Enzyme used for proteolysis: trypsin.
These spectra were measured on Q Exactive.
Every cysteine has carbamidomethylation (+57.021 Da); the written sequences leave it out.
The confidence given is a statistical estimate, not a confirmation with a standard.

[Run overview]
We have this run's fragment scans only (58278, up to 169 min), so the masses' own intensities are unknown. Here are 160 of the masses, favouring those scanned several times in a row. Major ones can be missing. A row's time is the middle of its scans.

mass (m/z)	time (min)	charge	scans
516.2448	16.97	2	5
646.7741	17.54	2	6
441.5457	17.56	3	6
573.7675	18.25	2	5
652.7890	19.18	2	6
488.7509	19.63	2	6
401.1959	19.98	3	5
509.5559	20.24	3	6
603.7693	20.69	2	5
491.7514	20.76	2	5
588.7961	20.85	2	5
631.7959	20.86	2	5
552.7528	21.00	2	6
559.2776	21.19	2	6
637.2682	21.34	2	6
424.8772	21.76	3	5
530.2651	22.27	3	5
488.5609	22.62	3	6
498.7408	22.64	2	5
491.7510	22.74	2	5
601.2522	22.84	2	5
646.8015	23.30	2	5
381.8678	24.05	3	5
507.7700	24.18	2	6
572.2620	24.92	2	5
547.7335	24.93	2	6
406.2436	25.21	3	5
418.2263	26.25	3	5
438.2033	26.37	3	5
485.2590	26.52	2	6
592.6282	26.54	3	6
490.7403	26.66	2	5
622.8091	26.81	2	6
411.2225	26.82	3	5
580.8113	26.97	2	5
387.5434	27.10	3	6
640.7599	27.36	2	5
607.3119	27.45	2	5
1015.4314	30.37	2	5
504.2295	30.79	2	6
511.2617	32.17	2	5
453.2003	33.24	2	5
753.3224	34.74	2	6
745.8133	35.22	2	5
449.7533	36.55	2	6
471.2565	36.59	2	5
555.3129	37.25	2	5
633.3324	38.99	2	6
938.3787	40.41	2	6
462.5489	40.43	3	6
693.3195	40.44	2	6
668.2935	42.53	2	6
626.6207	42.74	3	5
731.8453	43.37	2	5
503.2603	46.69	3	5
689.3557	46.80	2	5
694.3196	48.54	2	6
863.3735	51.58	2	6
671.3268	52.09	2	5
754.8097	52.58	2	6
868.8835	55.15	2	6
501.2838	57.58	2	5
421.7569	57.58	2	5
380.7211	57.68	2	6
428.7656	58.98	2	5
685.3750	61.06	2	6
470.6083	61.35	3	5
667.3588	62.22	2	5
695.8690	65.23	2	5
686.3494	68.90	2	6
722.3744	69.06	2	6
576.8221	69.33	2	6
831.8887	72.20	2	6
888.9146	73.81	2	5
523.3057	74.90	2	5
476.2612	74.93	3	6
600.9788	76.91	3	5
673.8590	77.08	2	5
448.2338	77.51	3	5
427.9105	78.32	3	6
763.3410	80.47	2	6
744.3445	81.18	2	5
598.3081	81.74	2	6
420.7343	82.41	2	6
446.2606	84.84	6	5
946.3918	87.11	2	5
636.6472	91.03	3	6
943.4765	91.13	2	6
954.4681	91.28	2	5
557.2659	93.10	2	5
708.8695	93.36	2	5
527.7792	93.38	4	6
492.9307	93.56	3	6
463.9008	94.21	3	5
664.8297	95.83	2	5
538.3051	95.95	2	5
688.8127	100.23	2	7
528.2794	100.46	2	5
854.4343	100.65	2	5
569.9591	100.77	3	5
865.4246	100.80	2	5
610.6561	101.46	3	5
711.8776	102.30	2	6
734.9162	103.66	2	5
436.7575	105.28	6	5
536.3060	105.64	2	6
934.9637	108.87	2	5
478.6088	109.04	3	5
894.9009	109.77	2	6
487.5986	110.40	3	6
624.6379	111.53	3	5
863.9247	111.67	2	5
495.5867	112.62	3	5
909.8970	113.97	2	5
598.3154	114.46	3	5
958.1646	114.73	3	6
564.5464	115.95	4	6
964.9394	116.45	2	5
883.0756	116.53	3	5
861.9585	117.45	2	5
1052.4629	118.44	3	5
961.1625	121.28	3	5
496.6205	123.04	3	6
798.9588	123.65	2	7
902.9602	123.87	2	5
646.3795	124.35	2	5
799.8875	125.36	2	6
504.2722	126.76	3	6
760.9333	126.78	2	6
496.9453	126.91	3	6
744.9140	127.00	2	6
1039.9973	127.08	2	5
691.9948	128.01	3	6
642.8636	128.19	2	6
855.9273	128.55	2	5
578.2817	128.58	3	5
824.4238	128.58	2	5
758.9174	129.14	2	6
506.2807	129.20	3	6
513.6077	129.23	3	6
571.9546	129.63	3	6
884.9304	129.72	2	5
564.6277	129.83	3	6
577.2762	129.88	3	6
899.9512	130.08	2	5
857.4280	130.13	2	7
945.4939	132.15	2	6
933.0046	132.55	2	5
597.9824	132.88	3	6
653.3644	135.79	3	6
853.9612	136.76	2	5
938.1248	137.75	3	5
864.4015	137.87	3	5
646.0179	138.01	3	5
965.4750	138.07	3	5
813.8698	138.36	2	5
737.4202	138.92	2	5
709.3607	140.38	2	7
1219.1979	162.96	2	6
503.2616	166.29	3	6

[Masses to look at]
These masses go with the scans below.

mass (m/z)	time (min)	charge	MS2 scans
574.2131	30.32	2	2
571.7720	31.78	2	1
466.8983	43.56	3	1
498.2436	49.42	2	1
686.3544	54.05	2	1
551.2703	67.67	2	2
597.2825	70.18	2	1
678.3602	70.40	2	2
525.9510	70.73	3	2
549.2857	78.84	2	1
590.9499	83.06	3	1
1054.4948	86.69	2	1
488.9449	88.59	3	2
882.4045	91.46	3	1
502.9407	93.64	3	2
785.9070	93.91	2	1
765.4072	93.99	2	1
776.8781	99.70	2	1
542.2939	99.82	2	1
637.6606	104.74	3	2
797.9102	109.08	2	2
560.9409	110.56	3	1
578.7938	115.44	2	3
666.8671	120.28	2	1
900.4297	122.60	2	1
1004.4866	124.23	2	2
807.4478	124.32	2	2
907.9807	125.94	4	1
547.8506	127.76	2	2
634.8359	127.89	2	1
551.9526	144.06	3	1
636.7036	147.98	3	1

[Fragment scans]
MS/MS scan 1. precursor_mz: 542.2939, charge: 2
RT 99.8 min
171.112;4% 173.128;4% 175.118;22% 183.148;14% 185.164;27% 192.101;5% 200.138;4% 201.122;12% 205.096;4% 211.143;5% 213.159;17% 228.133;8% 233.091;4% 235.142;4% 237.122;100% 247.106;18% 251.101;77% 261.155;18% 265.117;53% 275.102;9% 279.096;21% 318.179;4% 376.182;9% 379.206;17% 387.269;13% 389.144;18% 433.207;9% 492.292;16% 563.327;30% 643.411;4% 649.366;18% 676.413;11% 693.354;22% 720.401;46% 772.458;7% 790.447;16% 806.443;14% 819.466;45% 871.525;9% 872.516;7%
Best hit: TYVAFDVIR (probable, 90%)
Identified fragments: 171.112 internal VA; 175.118 y1+; 185.164 internal VI-CO; 213.159 internal VI; 237.122 a2+; 247.106 b2-H2O+; 265.117 b2+; 318.179 internal VAF; 387.269 y3+; 433.207 internal VAFD; 649.366 y5+; 720.401 y6+; 819.466 y7+

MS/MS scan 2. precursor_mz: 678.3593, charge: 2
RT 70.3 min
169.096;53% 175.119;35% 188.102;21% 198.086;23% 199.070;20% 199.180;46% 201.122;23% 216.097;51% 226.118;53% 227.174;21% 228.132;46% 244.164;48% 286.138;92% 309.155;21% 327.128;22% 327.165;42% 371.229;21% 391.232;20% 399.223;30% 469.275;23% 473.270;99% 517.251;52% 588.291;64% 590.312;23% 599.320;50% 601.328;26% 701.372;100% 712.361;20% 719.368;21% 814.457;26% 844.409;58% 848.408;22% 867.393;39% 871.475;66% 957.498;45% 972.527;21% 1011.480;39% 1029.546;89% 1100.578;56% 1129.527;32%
Best hit: SAPAGTGIIAGGPMR (secure, 99%)
Identified fragments: 169.096 internal AP; 175.119 y1+; 198.086 internal GTG-H2O; 199.180 internal II-CO; 216.097 internal GTG; 226.118 internal PAG; 227.174 internal II; 228.132 a3+; 309.155 b4-H2O+; 327.165 b4+; 399.223 y8-NH3++; 517.251 y5+; 588.291 y6+; 590.312 y13-H2O++; 599.320 y13++; 701.372 y7+; 814.457 y8+; 871.475 y9+; 972.527 y10+; 1029.546 y11+; 1100.578 y12+

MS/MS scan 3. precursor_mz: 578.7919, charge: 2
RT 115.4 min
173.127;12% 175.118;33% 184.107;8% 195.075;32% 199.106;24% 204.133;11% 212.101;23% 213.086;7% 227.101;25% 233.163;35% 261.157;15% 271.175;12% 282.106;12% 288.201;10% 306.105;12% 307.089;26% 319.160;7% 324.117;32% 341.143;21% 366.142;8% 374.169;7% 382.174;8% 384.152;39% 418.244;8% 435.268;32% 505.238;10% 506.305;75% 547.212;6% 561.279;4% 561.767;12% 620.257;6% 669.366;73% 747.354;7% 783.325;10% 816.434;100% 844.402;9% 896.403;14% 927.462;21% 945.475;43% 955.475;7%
Best hit: NPEFYAFLR (secure, 99%)
Identified fragments: 175.118 y1+; 184.107 a2+; 195.075 b2-NH3+; 199.106 internal PE-CO; 212.101 b2+; 227.101 internal PE; 233.163 internal FL-CO; 261.157 internal FL; 271.175 y2-NH3+; 288.201 y2+; 324.117 b3-NH3+; 341.143 b3+; 374.169 internal PEF; 382.174 internal FYA; 418.244 y3-NH3+; 435.268 y3+; 506.305 y4+; 669.366 y5+; 816.434 y6+; 927.462 y7-H2O+; 945.475 y7+

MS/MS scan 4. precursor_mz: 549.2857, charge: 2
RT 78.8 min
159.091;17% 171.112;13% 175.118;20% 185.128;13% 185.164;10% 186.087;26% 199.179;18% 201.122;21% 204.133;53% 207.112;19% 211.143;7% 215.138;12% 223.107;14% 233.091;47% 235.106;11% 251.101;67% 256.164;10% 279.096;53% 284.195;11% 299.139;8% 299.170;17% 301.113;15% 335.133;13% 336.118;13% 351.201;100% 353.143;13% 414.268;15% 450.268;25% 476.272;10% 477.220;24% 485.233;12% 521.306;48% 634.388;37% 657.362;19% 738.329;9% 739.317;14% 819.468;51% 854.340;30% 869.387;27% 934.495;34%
Best hit: YDGQIAVFGK (secure, 99%)
Identified fragments: 171.112 internal AV; 185.128 internal IA; 186.087 internal GQ; 204.133 y2+; 251.101 a2+; 279.096 b2+; 284.195 internal IAV; 299.170 internal GQI; 301.113 internal DGQ; 336.118 b3+; 351.201 y3+; 450.268 y4+; 521.306 y5+; 634.388 y6+; 819.468 y8+; 934.495 y9+

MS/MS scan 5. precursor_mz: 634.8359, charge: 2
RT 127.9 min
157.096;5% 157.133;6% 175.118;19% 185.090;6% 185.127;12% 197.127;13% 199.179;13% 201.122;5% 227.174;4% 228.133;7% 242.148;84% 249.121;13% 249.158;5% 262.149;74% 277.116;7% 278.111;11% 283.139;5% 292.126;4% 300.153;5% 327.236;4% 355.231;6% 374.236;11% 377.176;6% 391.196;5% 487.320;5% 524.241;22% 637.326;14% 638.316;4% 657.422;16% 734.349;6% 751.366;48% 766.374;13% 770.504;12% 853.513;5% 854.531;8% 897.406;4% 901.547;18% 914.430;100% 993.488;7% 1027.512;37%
Best hit: GALLYNIFDSR (secure, 99%)
Identified fragments: 157.133 internal AL-CO; 175.118 y1+; 185.127 internal AL; 199.179 internal LL-CO; 227.174 internal LL; 228.133 internal NI; 242.148 b3+; 262.149 y2+; 278.111 internal YN; 327.236 a4+; 355.231 b4+; 377.176 y3+; 391.196 internal LYN; 524.241 y4+; 637.326 y5+; 734.349 y6-NH3+; 751.366 y6+; 897.406 y7-NH3+; 914.430 y7+; 1027.512 y8+

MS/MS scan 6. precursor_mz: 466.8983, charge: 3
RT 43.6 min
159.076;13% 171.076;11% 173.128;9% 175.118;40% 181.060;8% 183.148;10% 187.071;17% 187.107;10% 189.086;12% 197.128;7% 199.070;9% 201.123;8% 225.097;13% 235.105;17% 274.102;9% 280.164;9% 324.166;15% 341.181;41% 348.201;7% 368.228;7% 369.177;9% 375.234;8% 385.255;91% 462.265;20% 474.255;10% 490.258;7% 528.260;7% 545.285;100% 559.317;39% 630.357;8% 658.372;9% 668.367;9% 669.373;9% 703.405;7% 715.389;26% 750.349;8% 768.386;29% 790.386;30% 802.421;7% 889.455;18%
Best hit: ADVSHVCAPSVTR (secure, 99%)
Identified fragments: 159.076 a2+; 175.118 y1+; 187.071 b2+; 280.164 y5++; 324.166 internal VSH; 375.234 y3+; 462.265 y4+; 559.317 y5+; 630.357 y6+; 790.386 y7+; 889.455 y8+

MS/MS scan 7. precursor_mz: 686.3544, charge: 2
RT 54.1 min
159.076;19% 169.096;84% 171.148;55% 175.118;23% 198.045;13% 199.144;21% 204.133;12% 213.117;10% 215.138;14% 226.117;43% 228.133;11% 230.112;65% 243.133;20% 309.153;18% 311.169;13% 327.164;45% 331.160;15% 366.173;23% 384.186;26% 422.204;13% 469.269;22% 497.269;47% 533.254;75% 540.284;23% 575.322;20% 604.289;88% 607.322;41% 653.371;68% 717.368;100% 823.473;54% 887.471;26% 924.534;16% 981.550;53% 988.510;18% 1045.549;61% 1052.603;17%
Compared with scan 2, this peptide measures about 15.99 Da heavier. Recurring here: that scan's b4+ and y1+. Shifted by that mass: that scan's y5+ to 533.254, y6+ to 604.289, y7+ to 717.368, y9+ to 887.471, y10+ to 988.510.
Best hit: SAPAGTGIIAGGPM(ox)R (secure, 99%)
Identified fragments: 159.076 b2+; 169.096 internal AP; 175.118 y1+; 226.117 internal PAG; 228.133 a3+; 230.112 internal AGT; 309.153 b4-H2O+; 327.164 b4+; 366.173 b5-H2O+; 384.186 b5+; 497.269 internal PAGTGI; 533.254 y5+; 540.284 y6-CH4SO+; 575.322 y13-CH4SO++; 604.289 y6+; 607.322 y13++; 653.371 y7-CH4SO+; 717.368 y7+; 823.473 y9-CH4SO+; 887.471 y9+; 981.550 y11-CH4SO+; 988.510 y10+; 1045.549 y11+

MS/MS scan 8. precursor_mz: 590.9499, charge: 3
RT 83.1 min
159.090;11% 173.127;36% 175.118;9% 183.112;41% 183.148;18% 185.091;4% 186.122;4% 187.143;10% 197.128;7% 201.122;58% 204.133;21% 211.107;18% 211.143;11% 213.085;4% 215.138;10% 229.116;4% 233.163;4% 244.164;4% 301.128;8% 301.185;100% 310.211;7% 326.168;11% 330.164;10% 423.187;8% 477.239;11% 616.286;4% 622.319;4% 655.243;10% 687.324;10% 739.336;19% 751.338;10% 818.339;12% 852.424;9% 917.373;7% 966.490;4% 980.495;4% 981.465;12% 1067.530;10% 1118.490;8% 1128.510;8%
Best hit: EVDPLVYHMAAEDPGK (probable, 90%)
Identified fragments: 183.148 internal PL-CO; 185.091 internal DP-CO; 186.122 y2-H2O+; 201.122 a2+; 204.133 y2+; 211.107 b2-H2O+; 211.143 internal PL; 213.085 internal DP; 229.116 b2+; 301.128 internal YH; 301.185 y3+; 310.211 internal PLV; 326.168 internal DPL; 423.187 b4-H2O+; 477.239 b8++; 616.286 y6+; 687.324 y7+; 1118.490 y10+

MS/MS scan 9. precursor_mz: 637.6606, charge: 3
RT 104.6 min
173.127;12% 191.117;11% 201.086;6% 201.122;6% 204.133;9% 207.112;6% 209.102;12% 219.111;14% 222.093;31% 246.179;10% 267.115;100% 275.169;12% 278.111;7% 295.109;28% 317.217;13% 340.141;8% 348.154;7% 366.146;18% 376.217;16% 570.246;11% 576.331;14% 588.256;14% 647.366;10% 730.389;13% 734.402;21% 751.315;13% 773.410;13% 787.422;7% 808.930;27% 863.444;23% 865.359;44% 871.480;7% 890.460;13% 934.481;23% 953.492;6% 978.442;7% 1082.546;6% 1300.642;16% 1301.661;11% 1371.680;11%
Best hit: MYAFEIERPGTIADAVK (probable, 90%)
Identified fragments: 246.179 y2+; 267.115 a2+; 295.109 b2+; 317.217 y3+; 348.154 internal AFE; 366.146 b3+; 773.410 y14++; 808.930 y15++; 871.480 y9+; 890.460 y16++

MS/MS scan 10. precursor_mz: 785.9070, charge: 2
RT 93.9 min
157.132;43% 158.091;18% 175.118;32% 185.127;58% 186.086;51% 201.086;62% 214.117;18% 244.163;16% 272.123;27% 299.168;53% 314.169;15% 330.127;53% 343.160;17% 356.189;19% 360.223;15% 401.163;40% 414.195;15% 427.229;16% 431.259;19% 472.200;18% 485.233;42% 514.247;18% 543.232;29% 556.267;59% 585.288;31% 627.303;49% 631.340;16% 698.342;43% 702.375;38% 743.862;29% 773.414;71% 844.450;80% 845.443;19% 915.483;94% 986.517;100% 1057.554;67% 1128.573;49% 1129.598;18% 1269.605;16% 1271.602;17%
Best hit: LAEEAAAAAAAAEAAAAK (secure, 99%)
Identified fragments: 157.132 a2+; 185.127 b2+; 201.086 internal AE; 214.117 internal AAA; 272.123 internal EAA; 314.169 b3+; 330.127 internal AEE; 343.160 internal EAAA; 360.223 y4+; 401.163 internal AEEA; 431.259 y5+; 514.247 b5+; 585.288 b6+; 631.340 y7+; 702.375 y8+; 773.414 y9+; 844.450 y10+; 915.483 y11+; 986.517 y12+; 1057.554 y13+

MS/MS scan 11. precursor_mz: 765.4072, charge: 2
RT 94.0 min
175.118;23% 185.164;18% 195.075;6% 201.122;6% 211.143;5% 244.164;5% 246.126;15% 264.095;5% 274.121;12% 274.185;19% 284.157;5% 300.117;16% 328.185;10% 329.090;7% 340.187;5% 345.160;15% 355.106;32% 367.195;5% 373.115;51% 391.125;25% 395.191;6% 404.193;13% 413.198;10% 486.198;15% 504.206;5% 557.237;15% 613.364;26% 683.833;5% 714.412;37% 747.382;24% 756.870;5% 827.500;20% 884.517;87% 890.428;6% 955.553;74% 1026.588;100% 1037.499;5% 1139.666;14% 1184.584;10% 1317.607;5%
Best hit: ETCIAAGITPIEVR (probable, 90%)
Identified fragments: 175.118 y1+; 211.143 internal PI; 246.126 internal CI-CO; 274.121 internal CI; 274.185 y2+; 340.187 internal PIE; 345.160 internal CIA; 373.115 b3-H2O+; 391.125 b3+; 486.198 b4-H2O+; 504.206 b4+; 557.237 b5-H2O+; 613.364 y5+; 714.412 y6+; 827.500 y7+; 884.517 y8+; 955.553 y9+; 1026.588 y10+; 1139.666 y11+

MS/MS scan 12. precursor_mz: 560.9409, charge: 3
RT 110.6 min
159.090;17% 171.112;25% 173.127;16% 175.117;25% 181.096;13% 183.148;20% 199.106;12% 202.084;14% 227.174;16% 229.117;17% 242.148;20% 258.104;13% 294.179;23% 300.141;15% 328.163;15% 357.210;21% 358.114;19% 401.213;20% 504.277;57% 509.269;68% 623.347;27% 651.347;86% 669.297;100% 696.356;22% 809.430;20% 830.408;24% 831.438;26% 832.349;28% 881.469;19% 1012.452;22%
Best hit: KLDFFPTYCGSAFK (secure, 99%)
Identified fragments: 171.112 internal PT-CO; 181.096 internal PT-H2O; 199.106 internal PT; 229.117 internal LD; 294.179 y2+; 357.210 b3+; 504.277 b4+; 509.269 y5+; 623.347 a5+; 651.347 b5+; 669.297 y6+; 831.438 b7-H2O+; 832.349 y7+; 1012.452 y9-H2O+

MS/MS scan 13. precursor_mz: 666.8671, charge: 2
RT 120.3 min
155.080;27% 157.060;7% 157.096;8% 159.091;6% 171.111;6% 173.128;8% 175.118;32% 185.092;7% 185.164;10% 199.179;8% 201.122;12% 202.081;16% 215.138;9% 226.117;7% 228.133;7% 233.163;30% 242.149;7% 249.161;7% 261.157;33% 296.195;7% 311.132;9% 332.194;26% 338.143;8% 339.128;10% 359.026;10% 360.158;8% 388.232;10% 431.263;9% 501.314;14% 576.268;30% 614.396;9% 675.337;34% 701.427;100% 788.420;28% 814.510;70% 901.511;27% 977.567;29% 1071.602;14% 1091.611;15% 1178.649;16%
Best hit: GPSNYLSLLVNR (secure, 99%)
Identified fragments: 155.080 b2+; 157.096 internal PS-CO; 173.128 internal LS-CO; 175.118 y1+; 185.092 internal PS; 201.122 internal LS; 202.081 internal SN; 338.143 b4-H2O+; 339.128 b4-NH3+; 388.232 y3+; 501.314 y4+; 614.396 y5+; 701.427 y6+; 814.510 y7+; 977.567 y8+; 1091.611 y9+; 1178.649 y10+

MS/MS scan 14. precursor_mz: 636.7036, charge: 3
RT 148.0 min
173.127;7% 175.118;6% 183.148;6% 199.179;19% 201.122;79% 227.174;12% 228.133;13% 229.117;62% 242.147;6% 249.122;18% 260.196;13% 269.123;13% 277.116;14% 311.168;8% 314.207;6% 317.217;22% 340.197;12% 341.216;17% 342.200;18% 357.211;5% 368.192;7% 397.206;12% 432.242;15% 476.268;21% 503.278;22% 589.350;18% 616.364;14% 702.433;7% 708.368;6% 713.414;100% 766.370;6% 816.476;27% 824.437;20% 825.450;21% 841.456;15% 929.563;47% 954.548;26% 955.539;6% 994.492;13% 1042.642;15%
Best hit: GPNVVGIFGLLQPLADGLK (uncertain, 50%); GPNVVGLFGLLQPLADGLK (uncertain, 50%)
These differ only by I and L, which have the same mass.
Identified fragments (first sequence): 260.196 y2+; 269.123 b3+; 311.168 internal PNV; 317.217 y3+; 340.197 a4+; 357.211 y7++; 368.192 b4+; 397.206 internal PLAD; 432.242 y4+; 503.278 y5+; 616.364 y6+; 713.414 y7+; 824.437 b9-NH3+; 841.456 b9+; 954.548 b10+

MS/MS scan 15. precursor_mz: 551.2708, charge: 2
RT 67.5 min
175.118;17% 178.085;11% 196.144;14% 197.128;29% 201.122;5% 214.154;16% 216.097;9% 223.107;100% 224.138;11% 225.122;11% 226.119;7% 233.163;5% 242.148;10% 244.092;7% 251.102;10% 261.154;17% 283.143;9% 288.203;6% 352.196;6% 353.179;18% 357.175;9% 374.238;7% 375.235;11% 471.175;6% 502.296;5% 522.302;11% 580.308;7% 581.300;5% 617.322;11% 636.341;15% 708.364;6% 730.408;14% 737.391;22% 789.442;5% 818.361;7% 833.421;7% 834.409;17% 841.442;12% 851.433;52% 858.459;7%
Best hit: SYNTNFSIR (secure, 99%)
Identified fragments: 175.118 y1+; 201.122 internal SI; 216.097 internal NT; 223.107 a2+; 251.102 b2+; 288.203 y2+; 375.235 y3+; 522.302 y4+; 636.341 y5+; 737.391 y6+; 833.421 y7-H2O+; 834.409 y7-NH3+; 851.433 y7+

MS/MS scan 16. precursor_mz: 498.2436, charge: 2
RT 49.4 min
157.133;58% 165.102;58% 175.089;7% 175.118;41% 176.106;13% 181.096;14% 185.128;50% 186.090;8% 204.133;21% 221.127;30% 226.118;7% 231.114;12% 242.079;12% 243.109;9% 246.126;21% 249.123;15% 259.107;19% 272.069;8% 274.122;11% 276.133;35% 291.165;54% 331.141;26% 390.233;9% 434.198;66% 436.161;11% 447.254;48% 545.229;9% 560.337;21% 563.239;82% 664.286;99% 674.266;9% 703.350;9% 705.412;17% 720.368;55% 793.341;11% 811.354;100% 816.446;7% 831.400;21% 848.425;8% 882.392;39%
Best hit: LAFTEGSDR (secure, 99%)
Identified fragments: 157.133 a2+; 175.118 y1+; 185.128 b2+; 221.127 internal FT-CO; 231.114 internal FT-H2O; 249.123 internal FT; 434.198 y4+; 545.229 y5-H2O+; 563.239 y5+; 664.286 y6+; 793.341 y7-H2O+; 811.354 y7+; 882.392 y8+

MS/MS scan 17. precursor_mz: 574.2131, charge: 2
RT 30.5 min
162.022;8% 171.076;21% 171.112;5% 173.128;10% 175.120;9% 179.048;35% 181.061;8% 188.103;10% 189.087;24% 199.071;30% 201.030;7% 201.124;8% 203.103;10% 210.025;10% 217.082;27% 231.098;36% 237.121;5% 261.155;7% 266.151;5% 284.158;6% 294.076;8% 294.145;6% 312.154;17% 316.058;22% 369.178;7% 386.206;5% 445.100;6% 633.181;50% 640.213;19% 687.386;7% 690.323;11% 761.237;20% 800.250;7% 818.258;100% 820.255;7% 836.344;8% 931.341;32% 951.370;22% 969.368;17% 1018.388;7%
Best hit: ESLGQSTEDC, carrying a sodium ion in place of a proton (+21.982 Da) at an undetermined site (probable, 90%)
Identified fragments: 171.112 internal LG; 173.128 internal SL-CO; 179.048 y1+; 189.087 a2+; 199.071 b2-H2O+; 201.124 internal SL; 203.103 internal TE-CO; 217.082 b2+; 231.098 internal TE; 312.154 b3-H2O+; 316.058 y2+; 369.178 b4-H2O+; 386.206 internal SLGQ; 445.100 y3+; 633.181 y5+; 761.237 y6+; 800.250 y7-H2O+; 818.258 y7+; 931.341 y8+; 951.370 b9-H2O+; 969.368 b9+

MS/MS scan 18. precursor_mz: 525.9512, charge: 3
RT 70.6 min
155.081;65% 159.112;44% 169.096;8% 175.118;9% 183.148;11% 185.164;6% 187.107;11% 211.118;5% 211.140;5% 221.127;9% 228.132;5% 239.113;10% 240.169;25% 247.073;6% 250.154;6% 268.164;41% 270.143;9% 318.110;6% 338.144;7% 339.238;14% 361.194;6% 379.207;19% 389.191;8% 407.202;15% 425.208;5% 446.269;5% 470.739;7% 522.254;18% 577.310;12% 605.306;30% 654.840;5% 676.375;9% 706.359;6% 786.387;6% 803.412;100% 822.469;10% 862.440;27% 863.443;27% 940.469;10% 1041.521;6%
Best hit: GPIVPATHPNNVFGR (secure, 99%)
Identified fragments: 155.081 b2+; 169.096 internal PA; 175.118 y1+; 211.118 internal TH-CO; 239.113 internal TH; 240.169 a3+; 250.154 b3-H2O+; 268.164 b3+; 270.143 internal PAT; 361.194 y3-H2O+; 379.207 y3+; 407.202 internal PATH; 446.269 b5-H2O+; 470.739 y8++; 605.306 y11++; 654.840 y12++; 706.359 y6+; 786.387 y7-NH3+; 803.412 y7+; 940.469 y8+; 1041.521 y9+

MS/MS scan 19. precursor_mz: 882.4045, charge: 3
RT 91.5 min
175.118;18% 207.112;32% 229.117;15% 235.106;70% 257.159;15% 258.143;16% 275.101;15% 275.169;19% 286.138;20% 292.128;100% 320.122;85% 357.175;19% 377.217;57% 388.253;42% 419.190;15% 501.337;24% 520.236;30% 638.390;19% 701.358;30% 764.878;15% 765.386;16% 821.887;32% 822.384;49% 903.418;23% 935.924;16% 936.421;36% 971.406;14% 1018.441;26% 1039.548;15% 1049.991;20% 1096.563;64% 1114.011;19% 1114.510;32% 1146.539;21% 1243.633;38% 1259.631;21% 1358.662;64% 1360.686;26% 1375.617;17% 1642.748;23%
Best hit: DGFVENINNPNGDIKDSDYTYVR (probable, 90%)
Identified fragments: 175.118 y1+; 257.159 y2-NH3+; 286.138 internal GDI; 292.128 a3+; 320.122 b3+; 357.175 internal ENI; 419.190 b4+; 701.358 y5+; 821.887 y14++; 822.384 y14++ isotope; 903.418 y7+; 935.924 y16++; 936.421 y16++ isotope; 1018.441 y8+; 1114.011 y19++; 1114.510 y19++ isotope; 1146.539 y9+; 1259.631 y10+; 1642.748 y14+

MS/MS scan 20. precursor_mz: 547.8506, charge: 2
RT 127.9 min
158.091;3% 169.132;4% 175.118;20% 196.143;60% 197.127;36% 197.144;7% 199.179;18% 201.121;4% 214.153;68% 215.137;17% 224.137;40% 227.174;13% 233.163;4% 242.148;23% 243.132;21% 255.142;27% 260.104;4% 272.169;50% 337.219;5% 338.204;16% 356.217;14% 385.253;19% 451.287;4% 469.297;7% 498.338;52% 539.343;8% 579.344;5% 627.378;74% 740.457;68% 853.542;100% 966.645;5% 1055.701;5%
Best hit: QILLELLPR (secure, 99%)
Identified fragments: 158.091 y1-NH3+; 175.118 y1+; 199.179 internal IL-CO; 214.153 a2+; 215.137 internal LE-CO; 224.137 b2-H2O+; 227.174 internal IL; 242.148 b2+; 243.132 internal LE; 255.142 y2-NH3+; 272.169 y2+; 337.219 b3-H2O+; 338.204 b3-NH3+; 356.217 internal LLE; 385.253 y3+; 451.287 b4-NH3+; 469.297 internal ILLE; 498.338 y4+; 579.344 b5-H2O+; 627.378 y5+; 740.457 y6+; 853.542 y7+

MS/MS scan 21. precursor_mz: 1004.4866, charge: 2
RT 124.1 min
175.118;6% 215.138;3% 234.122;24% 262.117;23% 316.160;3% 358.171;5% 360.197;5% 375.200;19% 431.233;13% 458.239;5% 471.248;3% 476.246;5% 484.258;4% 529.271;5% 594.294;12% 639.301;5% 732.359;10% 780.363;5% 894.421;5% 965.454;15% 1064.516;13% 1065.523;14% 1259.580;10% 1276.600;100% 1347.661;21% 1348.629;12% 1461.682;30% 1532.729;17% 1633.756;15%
Best hit: NFLTANAPDVANWYAANR (secure, 99%)
Identified fragments: 175.118 y1+; 215.138 internal LT; 234.122 a2+; 262.117 b2+; 358.171 b3-NH3+; 360.197 y3+; 375.200 b3+; 431.233 y4+; 458.239 b4-H2O+; 476.246 b4+; 529.271 b5-H2O+; 594.294 y5+; 732.359 b7+; 780.363 y6+; 894.421 y7+; 965.454 y8+; 1064.516 y9+; 1065.523 y9+ isotope; 1259.580 y11-NH3+; 1276.600 y11+; 1461.682 y13+; 1532.729 y14+; 1633.756 y15+

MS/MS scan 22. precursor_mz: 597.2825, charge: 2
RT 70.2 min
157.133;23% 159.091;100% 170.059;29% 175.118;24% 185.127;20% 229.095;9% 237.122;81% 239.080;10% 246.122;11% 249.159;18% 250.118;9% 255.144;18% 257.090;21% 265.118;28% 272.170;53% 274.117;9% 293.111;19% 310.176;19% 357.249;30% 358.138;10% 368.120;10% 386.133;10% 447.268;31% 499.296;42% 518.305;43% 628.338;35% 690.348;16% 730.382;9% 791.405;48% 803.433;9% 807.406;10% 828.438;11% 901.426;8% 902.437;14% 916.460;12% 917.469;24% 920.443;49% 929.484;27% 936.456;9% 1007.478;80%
Best hit: WSEYENIPR (secure, 99%)
Identified fragments: 159.091 imm W; 175.118 y1+; 246.122 a2+; 255.144 y2-NH3+; 265.118 internal EY-CO; 272.170 y2+; 274.117 b2+; 293.111 internal EY; 499.296 y4+; 628.338 y5+; 791.405 y6+; 902.437 y7-H2O+; 920.443 y7+; 1007.478 y8+

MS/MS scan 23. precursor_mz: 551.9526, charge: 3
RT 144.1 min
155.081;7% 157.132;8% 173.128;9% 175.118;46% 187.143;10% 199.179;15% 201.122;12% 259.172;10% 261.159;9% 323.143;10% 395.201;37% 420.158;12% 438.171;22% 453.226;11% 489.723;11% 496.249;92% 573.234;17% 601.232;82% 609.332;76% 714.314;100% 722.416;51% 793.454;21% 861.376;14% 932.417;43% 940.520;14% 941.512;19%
Best hit: HGGADYIFALLTGYR (secure, 99%)
Identified fragments: 175.118 y1+; 261.159 internal IF; 323.143 b4+; 395.201 y3+; 420.158 b5-H2O+; 438.171 b5+; 496.249 y4+; 573.234 a6+; 601.232 b6+; 609.332 y5+; 714.314 b7+; 722.416 y6+; 793.454 y7+; 861.376 b8+; 932.417 b9+; 940.520 y8+

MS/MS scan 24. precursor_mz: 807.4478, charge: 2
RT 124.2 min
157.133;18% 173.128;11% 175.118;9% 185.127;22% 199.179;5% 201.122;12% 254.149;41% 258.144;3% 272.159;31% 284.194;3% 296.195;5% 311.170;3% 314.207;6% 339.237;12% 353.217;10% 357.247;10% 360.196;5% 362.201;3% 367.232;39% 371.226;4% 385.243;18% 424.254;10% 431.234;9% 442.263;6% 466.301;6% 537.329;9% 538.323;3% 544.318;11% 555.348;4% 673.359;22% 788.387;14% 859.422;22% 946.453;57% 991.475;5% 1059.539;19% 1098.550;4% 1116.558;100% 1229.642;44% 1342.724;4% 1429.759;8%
Best hit: AISIIGLSADEIANAR (secure, 99%)
Identified fragments: 157.133 a2+; 173.128 internal IS-CO; 175.118 y1+; 185.127 b2+; 201.122 internal IS; 254.149 b3-H2O+; 258.144 internal GLS; 272.159 b3+; 284.194 internal IIG; 296.195 internal ISI-H2O; 314.207 internal ISI; 357.247 a4+; 360.196 y3+; 367.232 b4-H2O+; 371.226 internal SIIG; 385.243 b4+; 431.234 y4+; 544.318 y5+; 555.348 b6+; 673.359 y6+; 788.387 y7+; 859.422 y8+; 946.453 y9+; 1059.539 y10+; 1098.550 y11-H2O+; 1116.558 y11+; 1229.642 y12+; 1342.724 y13+; 1429.759 y14+

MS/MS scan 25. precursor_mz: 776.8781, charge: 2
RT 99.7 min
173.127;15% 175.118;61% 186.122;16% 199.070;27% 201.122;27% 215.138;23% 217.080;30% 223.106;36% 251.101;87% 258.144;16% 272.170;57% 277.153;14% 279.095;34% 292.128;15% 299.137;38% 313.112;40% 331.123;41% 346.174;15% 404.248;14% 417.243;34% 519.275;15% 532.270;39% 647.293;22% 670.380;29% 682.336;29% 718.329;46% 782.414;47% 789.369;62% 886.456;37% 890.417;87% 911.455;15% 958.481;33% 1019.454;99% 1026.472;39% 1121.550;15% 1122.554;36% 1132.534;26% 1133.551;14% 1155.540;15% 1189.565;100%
Best hit: YSLGLETAADDIER (secure, 99%)
Identified fragments: 173.127 internal SL-CO; 175.118 y1+; 201.122 internal SL; 223.106 a2+; 251.101 b2+; 258.144 internal SLG; 346.174 b3-H2O+; 417.243 y3+; 532.270 y4+; 647.293 y5+; 718.329 y6+; 789.369 y7+; 890.417 y8+; 1019.454 y9+; 1132.534 y10+; 1189.565 y11+

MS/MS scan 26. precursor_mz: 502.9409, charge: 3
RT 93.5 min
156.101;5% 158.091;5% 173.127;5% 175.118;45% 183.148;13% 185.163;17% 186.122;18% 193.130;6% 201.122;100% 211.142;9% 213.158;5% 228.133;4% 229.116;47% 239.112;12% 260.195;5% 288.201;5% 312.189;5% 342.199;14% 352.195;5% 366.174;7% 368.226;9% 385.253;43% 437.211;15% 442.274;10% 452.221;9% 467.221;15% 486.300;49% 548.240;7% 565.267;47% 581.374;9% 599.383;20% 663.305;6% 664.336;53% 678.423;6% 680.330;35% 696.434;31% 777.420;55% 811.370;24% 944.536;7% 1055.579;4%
Best hit: NVTHIDMPLTPLR (secure, 99%)
Identified fragments: 158.091 y1-NH3+; 173.127 internal VT-CO; 175.118 y1+; 183.148 internal PL-CO; 186.122 a2+; 193.130 y3++; 201.122 internal VT; 211.142 internal PL; 229.116 internal ID; 239.112 internal TH; 288.201 y2+; 312.189 internal PLT; 352.195 internal THI; 366.174 internal HID; 368.226 y3-NH3+; 385.253 y3+; 452.221 b4+; 467.221 internal THID; 486.300 y4+; 581.374 y5-H2O+; 599.383 y5+; 663.305 b6-NH3+; 678.423 y6-H2O+; 680.330 b6+; 696.434 y6+; 811.370 b7+; 1055.579 y9+

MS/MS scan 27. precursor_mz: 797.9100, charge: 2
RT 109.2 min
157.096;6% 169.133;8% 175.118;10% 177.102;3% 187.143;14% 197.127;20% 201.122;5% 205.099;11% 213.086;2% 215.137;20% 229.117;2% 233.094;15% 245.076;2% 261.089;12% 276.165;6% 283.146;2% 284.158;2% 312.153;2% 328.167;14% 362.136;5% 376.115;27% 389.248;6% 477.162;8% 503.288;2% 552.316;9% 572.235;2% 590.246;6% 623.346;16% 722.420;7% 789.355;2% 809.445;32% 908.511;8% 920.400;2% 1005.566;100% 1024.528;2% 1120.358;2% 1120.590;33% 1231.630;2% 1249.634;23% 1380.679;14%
Best hit: LTMEDPVSVAYITR (secure, 99%)
Identified fragments: 175.118 y1+; 187.143 a2+; 197.127 b2-H2O+; 205.099 internal TM-CO; 213.086 internal DP; 215.137 b2+; 233.094 internal TM; 245.076 internal ED; 261.089 internal ME; 276.165 y2+; 284.158 internal PVS; 312.153 internal DPV; 328.167 b3-H2O+; 362.136 internal TME; 376.115 internal MED; 389.248 y3+; 477.162 internal TMED; 503.288 y9++; 552.316 y4+; 572.235 b5-H2O+; 590.246 b5+; 623.346 y5+; 722.420 y6+; 809.445 y7+; 908.511 y8+; 1005.566 y9+; 1120.590 y10+; 1231.630 y11-H2O+; 1249.634 y11+; 1380.679 y12+

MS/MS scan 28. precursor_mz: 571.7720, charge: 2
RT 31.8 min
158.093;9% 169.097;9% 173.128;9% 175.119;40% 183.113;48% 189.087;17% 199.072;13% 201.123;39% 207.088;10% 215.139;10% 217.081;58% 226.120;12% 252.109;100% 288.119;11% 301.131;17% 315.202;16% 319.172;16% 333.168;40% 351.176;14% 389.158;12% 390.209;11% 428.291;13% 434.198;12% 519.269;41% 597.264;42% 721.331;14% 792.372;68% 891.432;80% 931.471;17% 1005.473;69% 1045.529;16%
Best hit: HNVASDICAR (secure, 98%)
Identified fragments: 158.093 y1-NH3+; 175.119 y1+; 252.109 b2+; 333.168 b3-H2O+; 351.176 b3+; 389.158 y3-NH3+; 519.269 y4+; 721.331 y6+; 792.372 y7+; 891.432 y8+; 1005.473 y9+

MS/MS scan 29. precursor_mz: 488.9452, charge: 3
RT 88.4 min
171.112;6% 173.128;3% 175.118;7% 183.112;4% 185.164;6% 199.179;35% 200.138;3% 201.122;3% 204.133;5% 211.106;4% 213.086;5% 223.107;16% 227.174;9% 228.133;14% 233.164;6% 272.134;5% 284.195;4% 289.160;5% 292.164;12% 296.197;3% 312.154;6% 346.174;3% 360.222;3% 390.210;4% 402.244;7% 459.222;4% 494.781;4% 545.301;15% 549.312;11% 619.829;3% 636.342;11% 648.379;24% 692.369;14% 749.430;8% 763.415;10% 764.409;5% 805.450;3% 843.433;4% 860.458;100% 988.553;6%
Best hit: unidentified

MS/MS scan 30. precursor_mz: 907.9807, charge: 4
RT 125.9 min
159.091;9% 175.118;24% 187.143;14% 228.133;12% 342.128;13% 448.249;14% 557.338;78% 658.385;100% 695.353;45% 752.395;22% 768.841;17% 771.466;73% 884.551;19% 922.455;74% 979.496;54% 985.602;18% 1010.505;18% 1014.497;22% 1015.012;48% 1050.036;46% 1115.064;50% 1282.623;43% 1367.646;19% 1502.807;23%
Best hit: LASEERPGAVHIELPEDIAAEETNATLLTPSVVR picked at isotope +1 (probable, 85%)
Identified fragments: 175.118 y1+; 228.133 internal GAV; 342.128 internal PED; 557.338 y5+; 658.385 y6+; 695.353 b13++; 771.466 y7+; 884.551 y8+; 922.455 b17++; 985.602 y9+; 1015.012 y19++; 1050.036 b20++

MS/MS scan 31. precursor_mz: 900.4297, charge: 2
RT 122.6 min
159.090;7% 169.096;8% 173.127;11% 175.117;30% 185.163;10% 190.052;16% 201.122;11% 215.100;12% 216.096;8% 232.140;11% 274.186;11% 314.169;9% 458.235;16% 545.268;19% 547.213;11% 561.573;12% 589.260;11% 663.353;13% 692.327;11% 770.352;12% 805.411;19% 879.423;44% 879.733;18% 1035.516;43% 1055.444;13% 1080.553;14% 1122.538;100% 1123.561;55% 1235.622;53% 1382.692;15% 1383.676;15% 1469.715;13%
Best hit: ASDGSFLSGVSEFGLNGR (secure, 99%)
Identified fragments: 173.127 internal LS-CO; 175.117 y1+; 201.122 internal LS; 232.140 y2+; 547.213 b6-H2O+; 663.353 y6+; 879.423 y8+; 1035.516 y10+; 1122.538 y11+; 1235.622 y12+; 1382.692 y13+; 1469.715 y14+

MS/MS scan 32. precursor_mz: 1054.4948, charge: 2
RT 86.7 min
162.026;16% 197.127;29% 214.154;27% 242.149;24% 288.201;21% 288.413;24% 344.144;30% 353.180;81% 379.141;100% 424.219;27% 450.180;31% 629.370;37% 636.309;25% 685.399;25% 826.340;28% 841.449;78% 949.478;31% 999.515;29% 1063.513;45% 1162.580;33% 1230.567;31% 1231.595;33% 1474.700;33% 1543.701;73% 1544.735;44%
Best hit: CAFAINAQTCGAPDGQGVIR picked at isotope +2 (probable, 85%)
Identified fragments: 288.201 y2+; 379.141 b3+; 450.180 b4+; 629.370 y6+; 841.449 y8+; 1230.567 y12+; 1543.701 y15+

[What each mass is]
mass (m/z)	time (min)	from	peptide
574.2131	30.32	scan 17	ESLGQSTEDC with a sodium ion in place of a proton (+21.982 Da) (unlocalised)
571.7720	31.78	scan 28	HNVASDICAR
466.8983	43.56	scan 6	ADVSHVCAPSVTR
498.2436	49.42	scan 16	LAFTEGSDR
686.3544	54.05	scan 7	SAPAGTGIIAGGPM(ox)R
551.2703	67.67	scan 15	SYNTNFSIR
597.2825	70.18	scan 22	WSEYENIPR
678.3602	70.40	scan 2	SAPAGTGIIAGGPMR
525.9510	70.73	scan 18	GPIVPATHPNNVFGR
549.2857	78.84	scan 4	YDGQIAVFGK
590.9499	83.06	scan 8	EVDPLVYHMAAEDPGK
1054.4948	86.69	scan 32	CAFAINAQTCGAPDGQGVIR picked at isotope +2
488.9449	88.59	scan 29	not assigned
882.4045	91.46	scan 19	DGFVENINNPNGDIKDSDYTYVR
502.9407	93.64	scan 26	NVTHIDMPLTPLR
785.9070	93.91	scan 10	LAEEAAAAAAAAEAAAAK
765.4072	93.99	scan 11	ETCIAAGITPIEVR
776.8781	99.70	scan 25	YSLGLETAADDIER
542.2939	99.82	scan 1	TYVAFDVIR
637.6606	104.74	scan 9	MYAFEIERPGTIADAVK
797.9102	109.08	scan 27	LTMEDPVSVAYITR
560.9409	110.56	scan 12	KLDFFPTYCGSAFK
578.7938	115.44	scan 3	NPEFYAFLR
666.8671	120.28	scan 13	GPSNYLSLLVNR
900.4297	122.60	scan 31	ASDGSFLSGVSEFGLNGR
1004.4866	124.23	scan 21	NFLTANAPDVANWYAANR
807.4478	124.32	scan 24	AISIIGLSADEIANAR
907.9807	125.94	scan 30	LASEERPGAVHIELPEDIAAEETNATLLTPSVVR picked at isotope +1
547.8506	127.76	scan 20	QILLELLPR
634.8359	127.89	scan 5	GALLYNIFDSR
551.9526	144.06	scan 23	HGGADYIFALLTGYR
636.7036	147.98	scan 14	GPNVVGIFGLLQPLADGLK (I or L uncertain)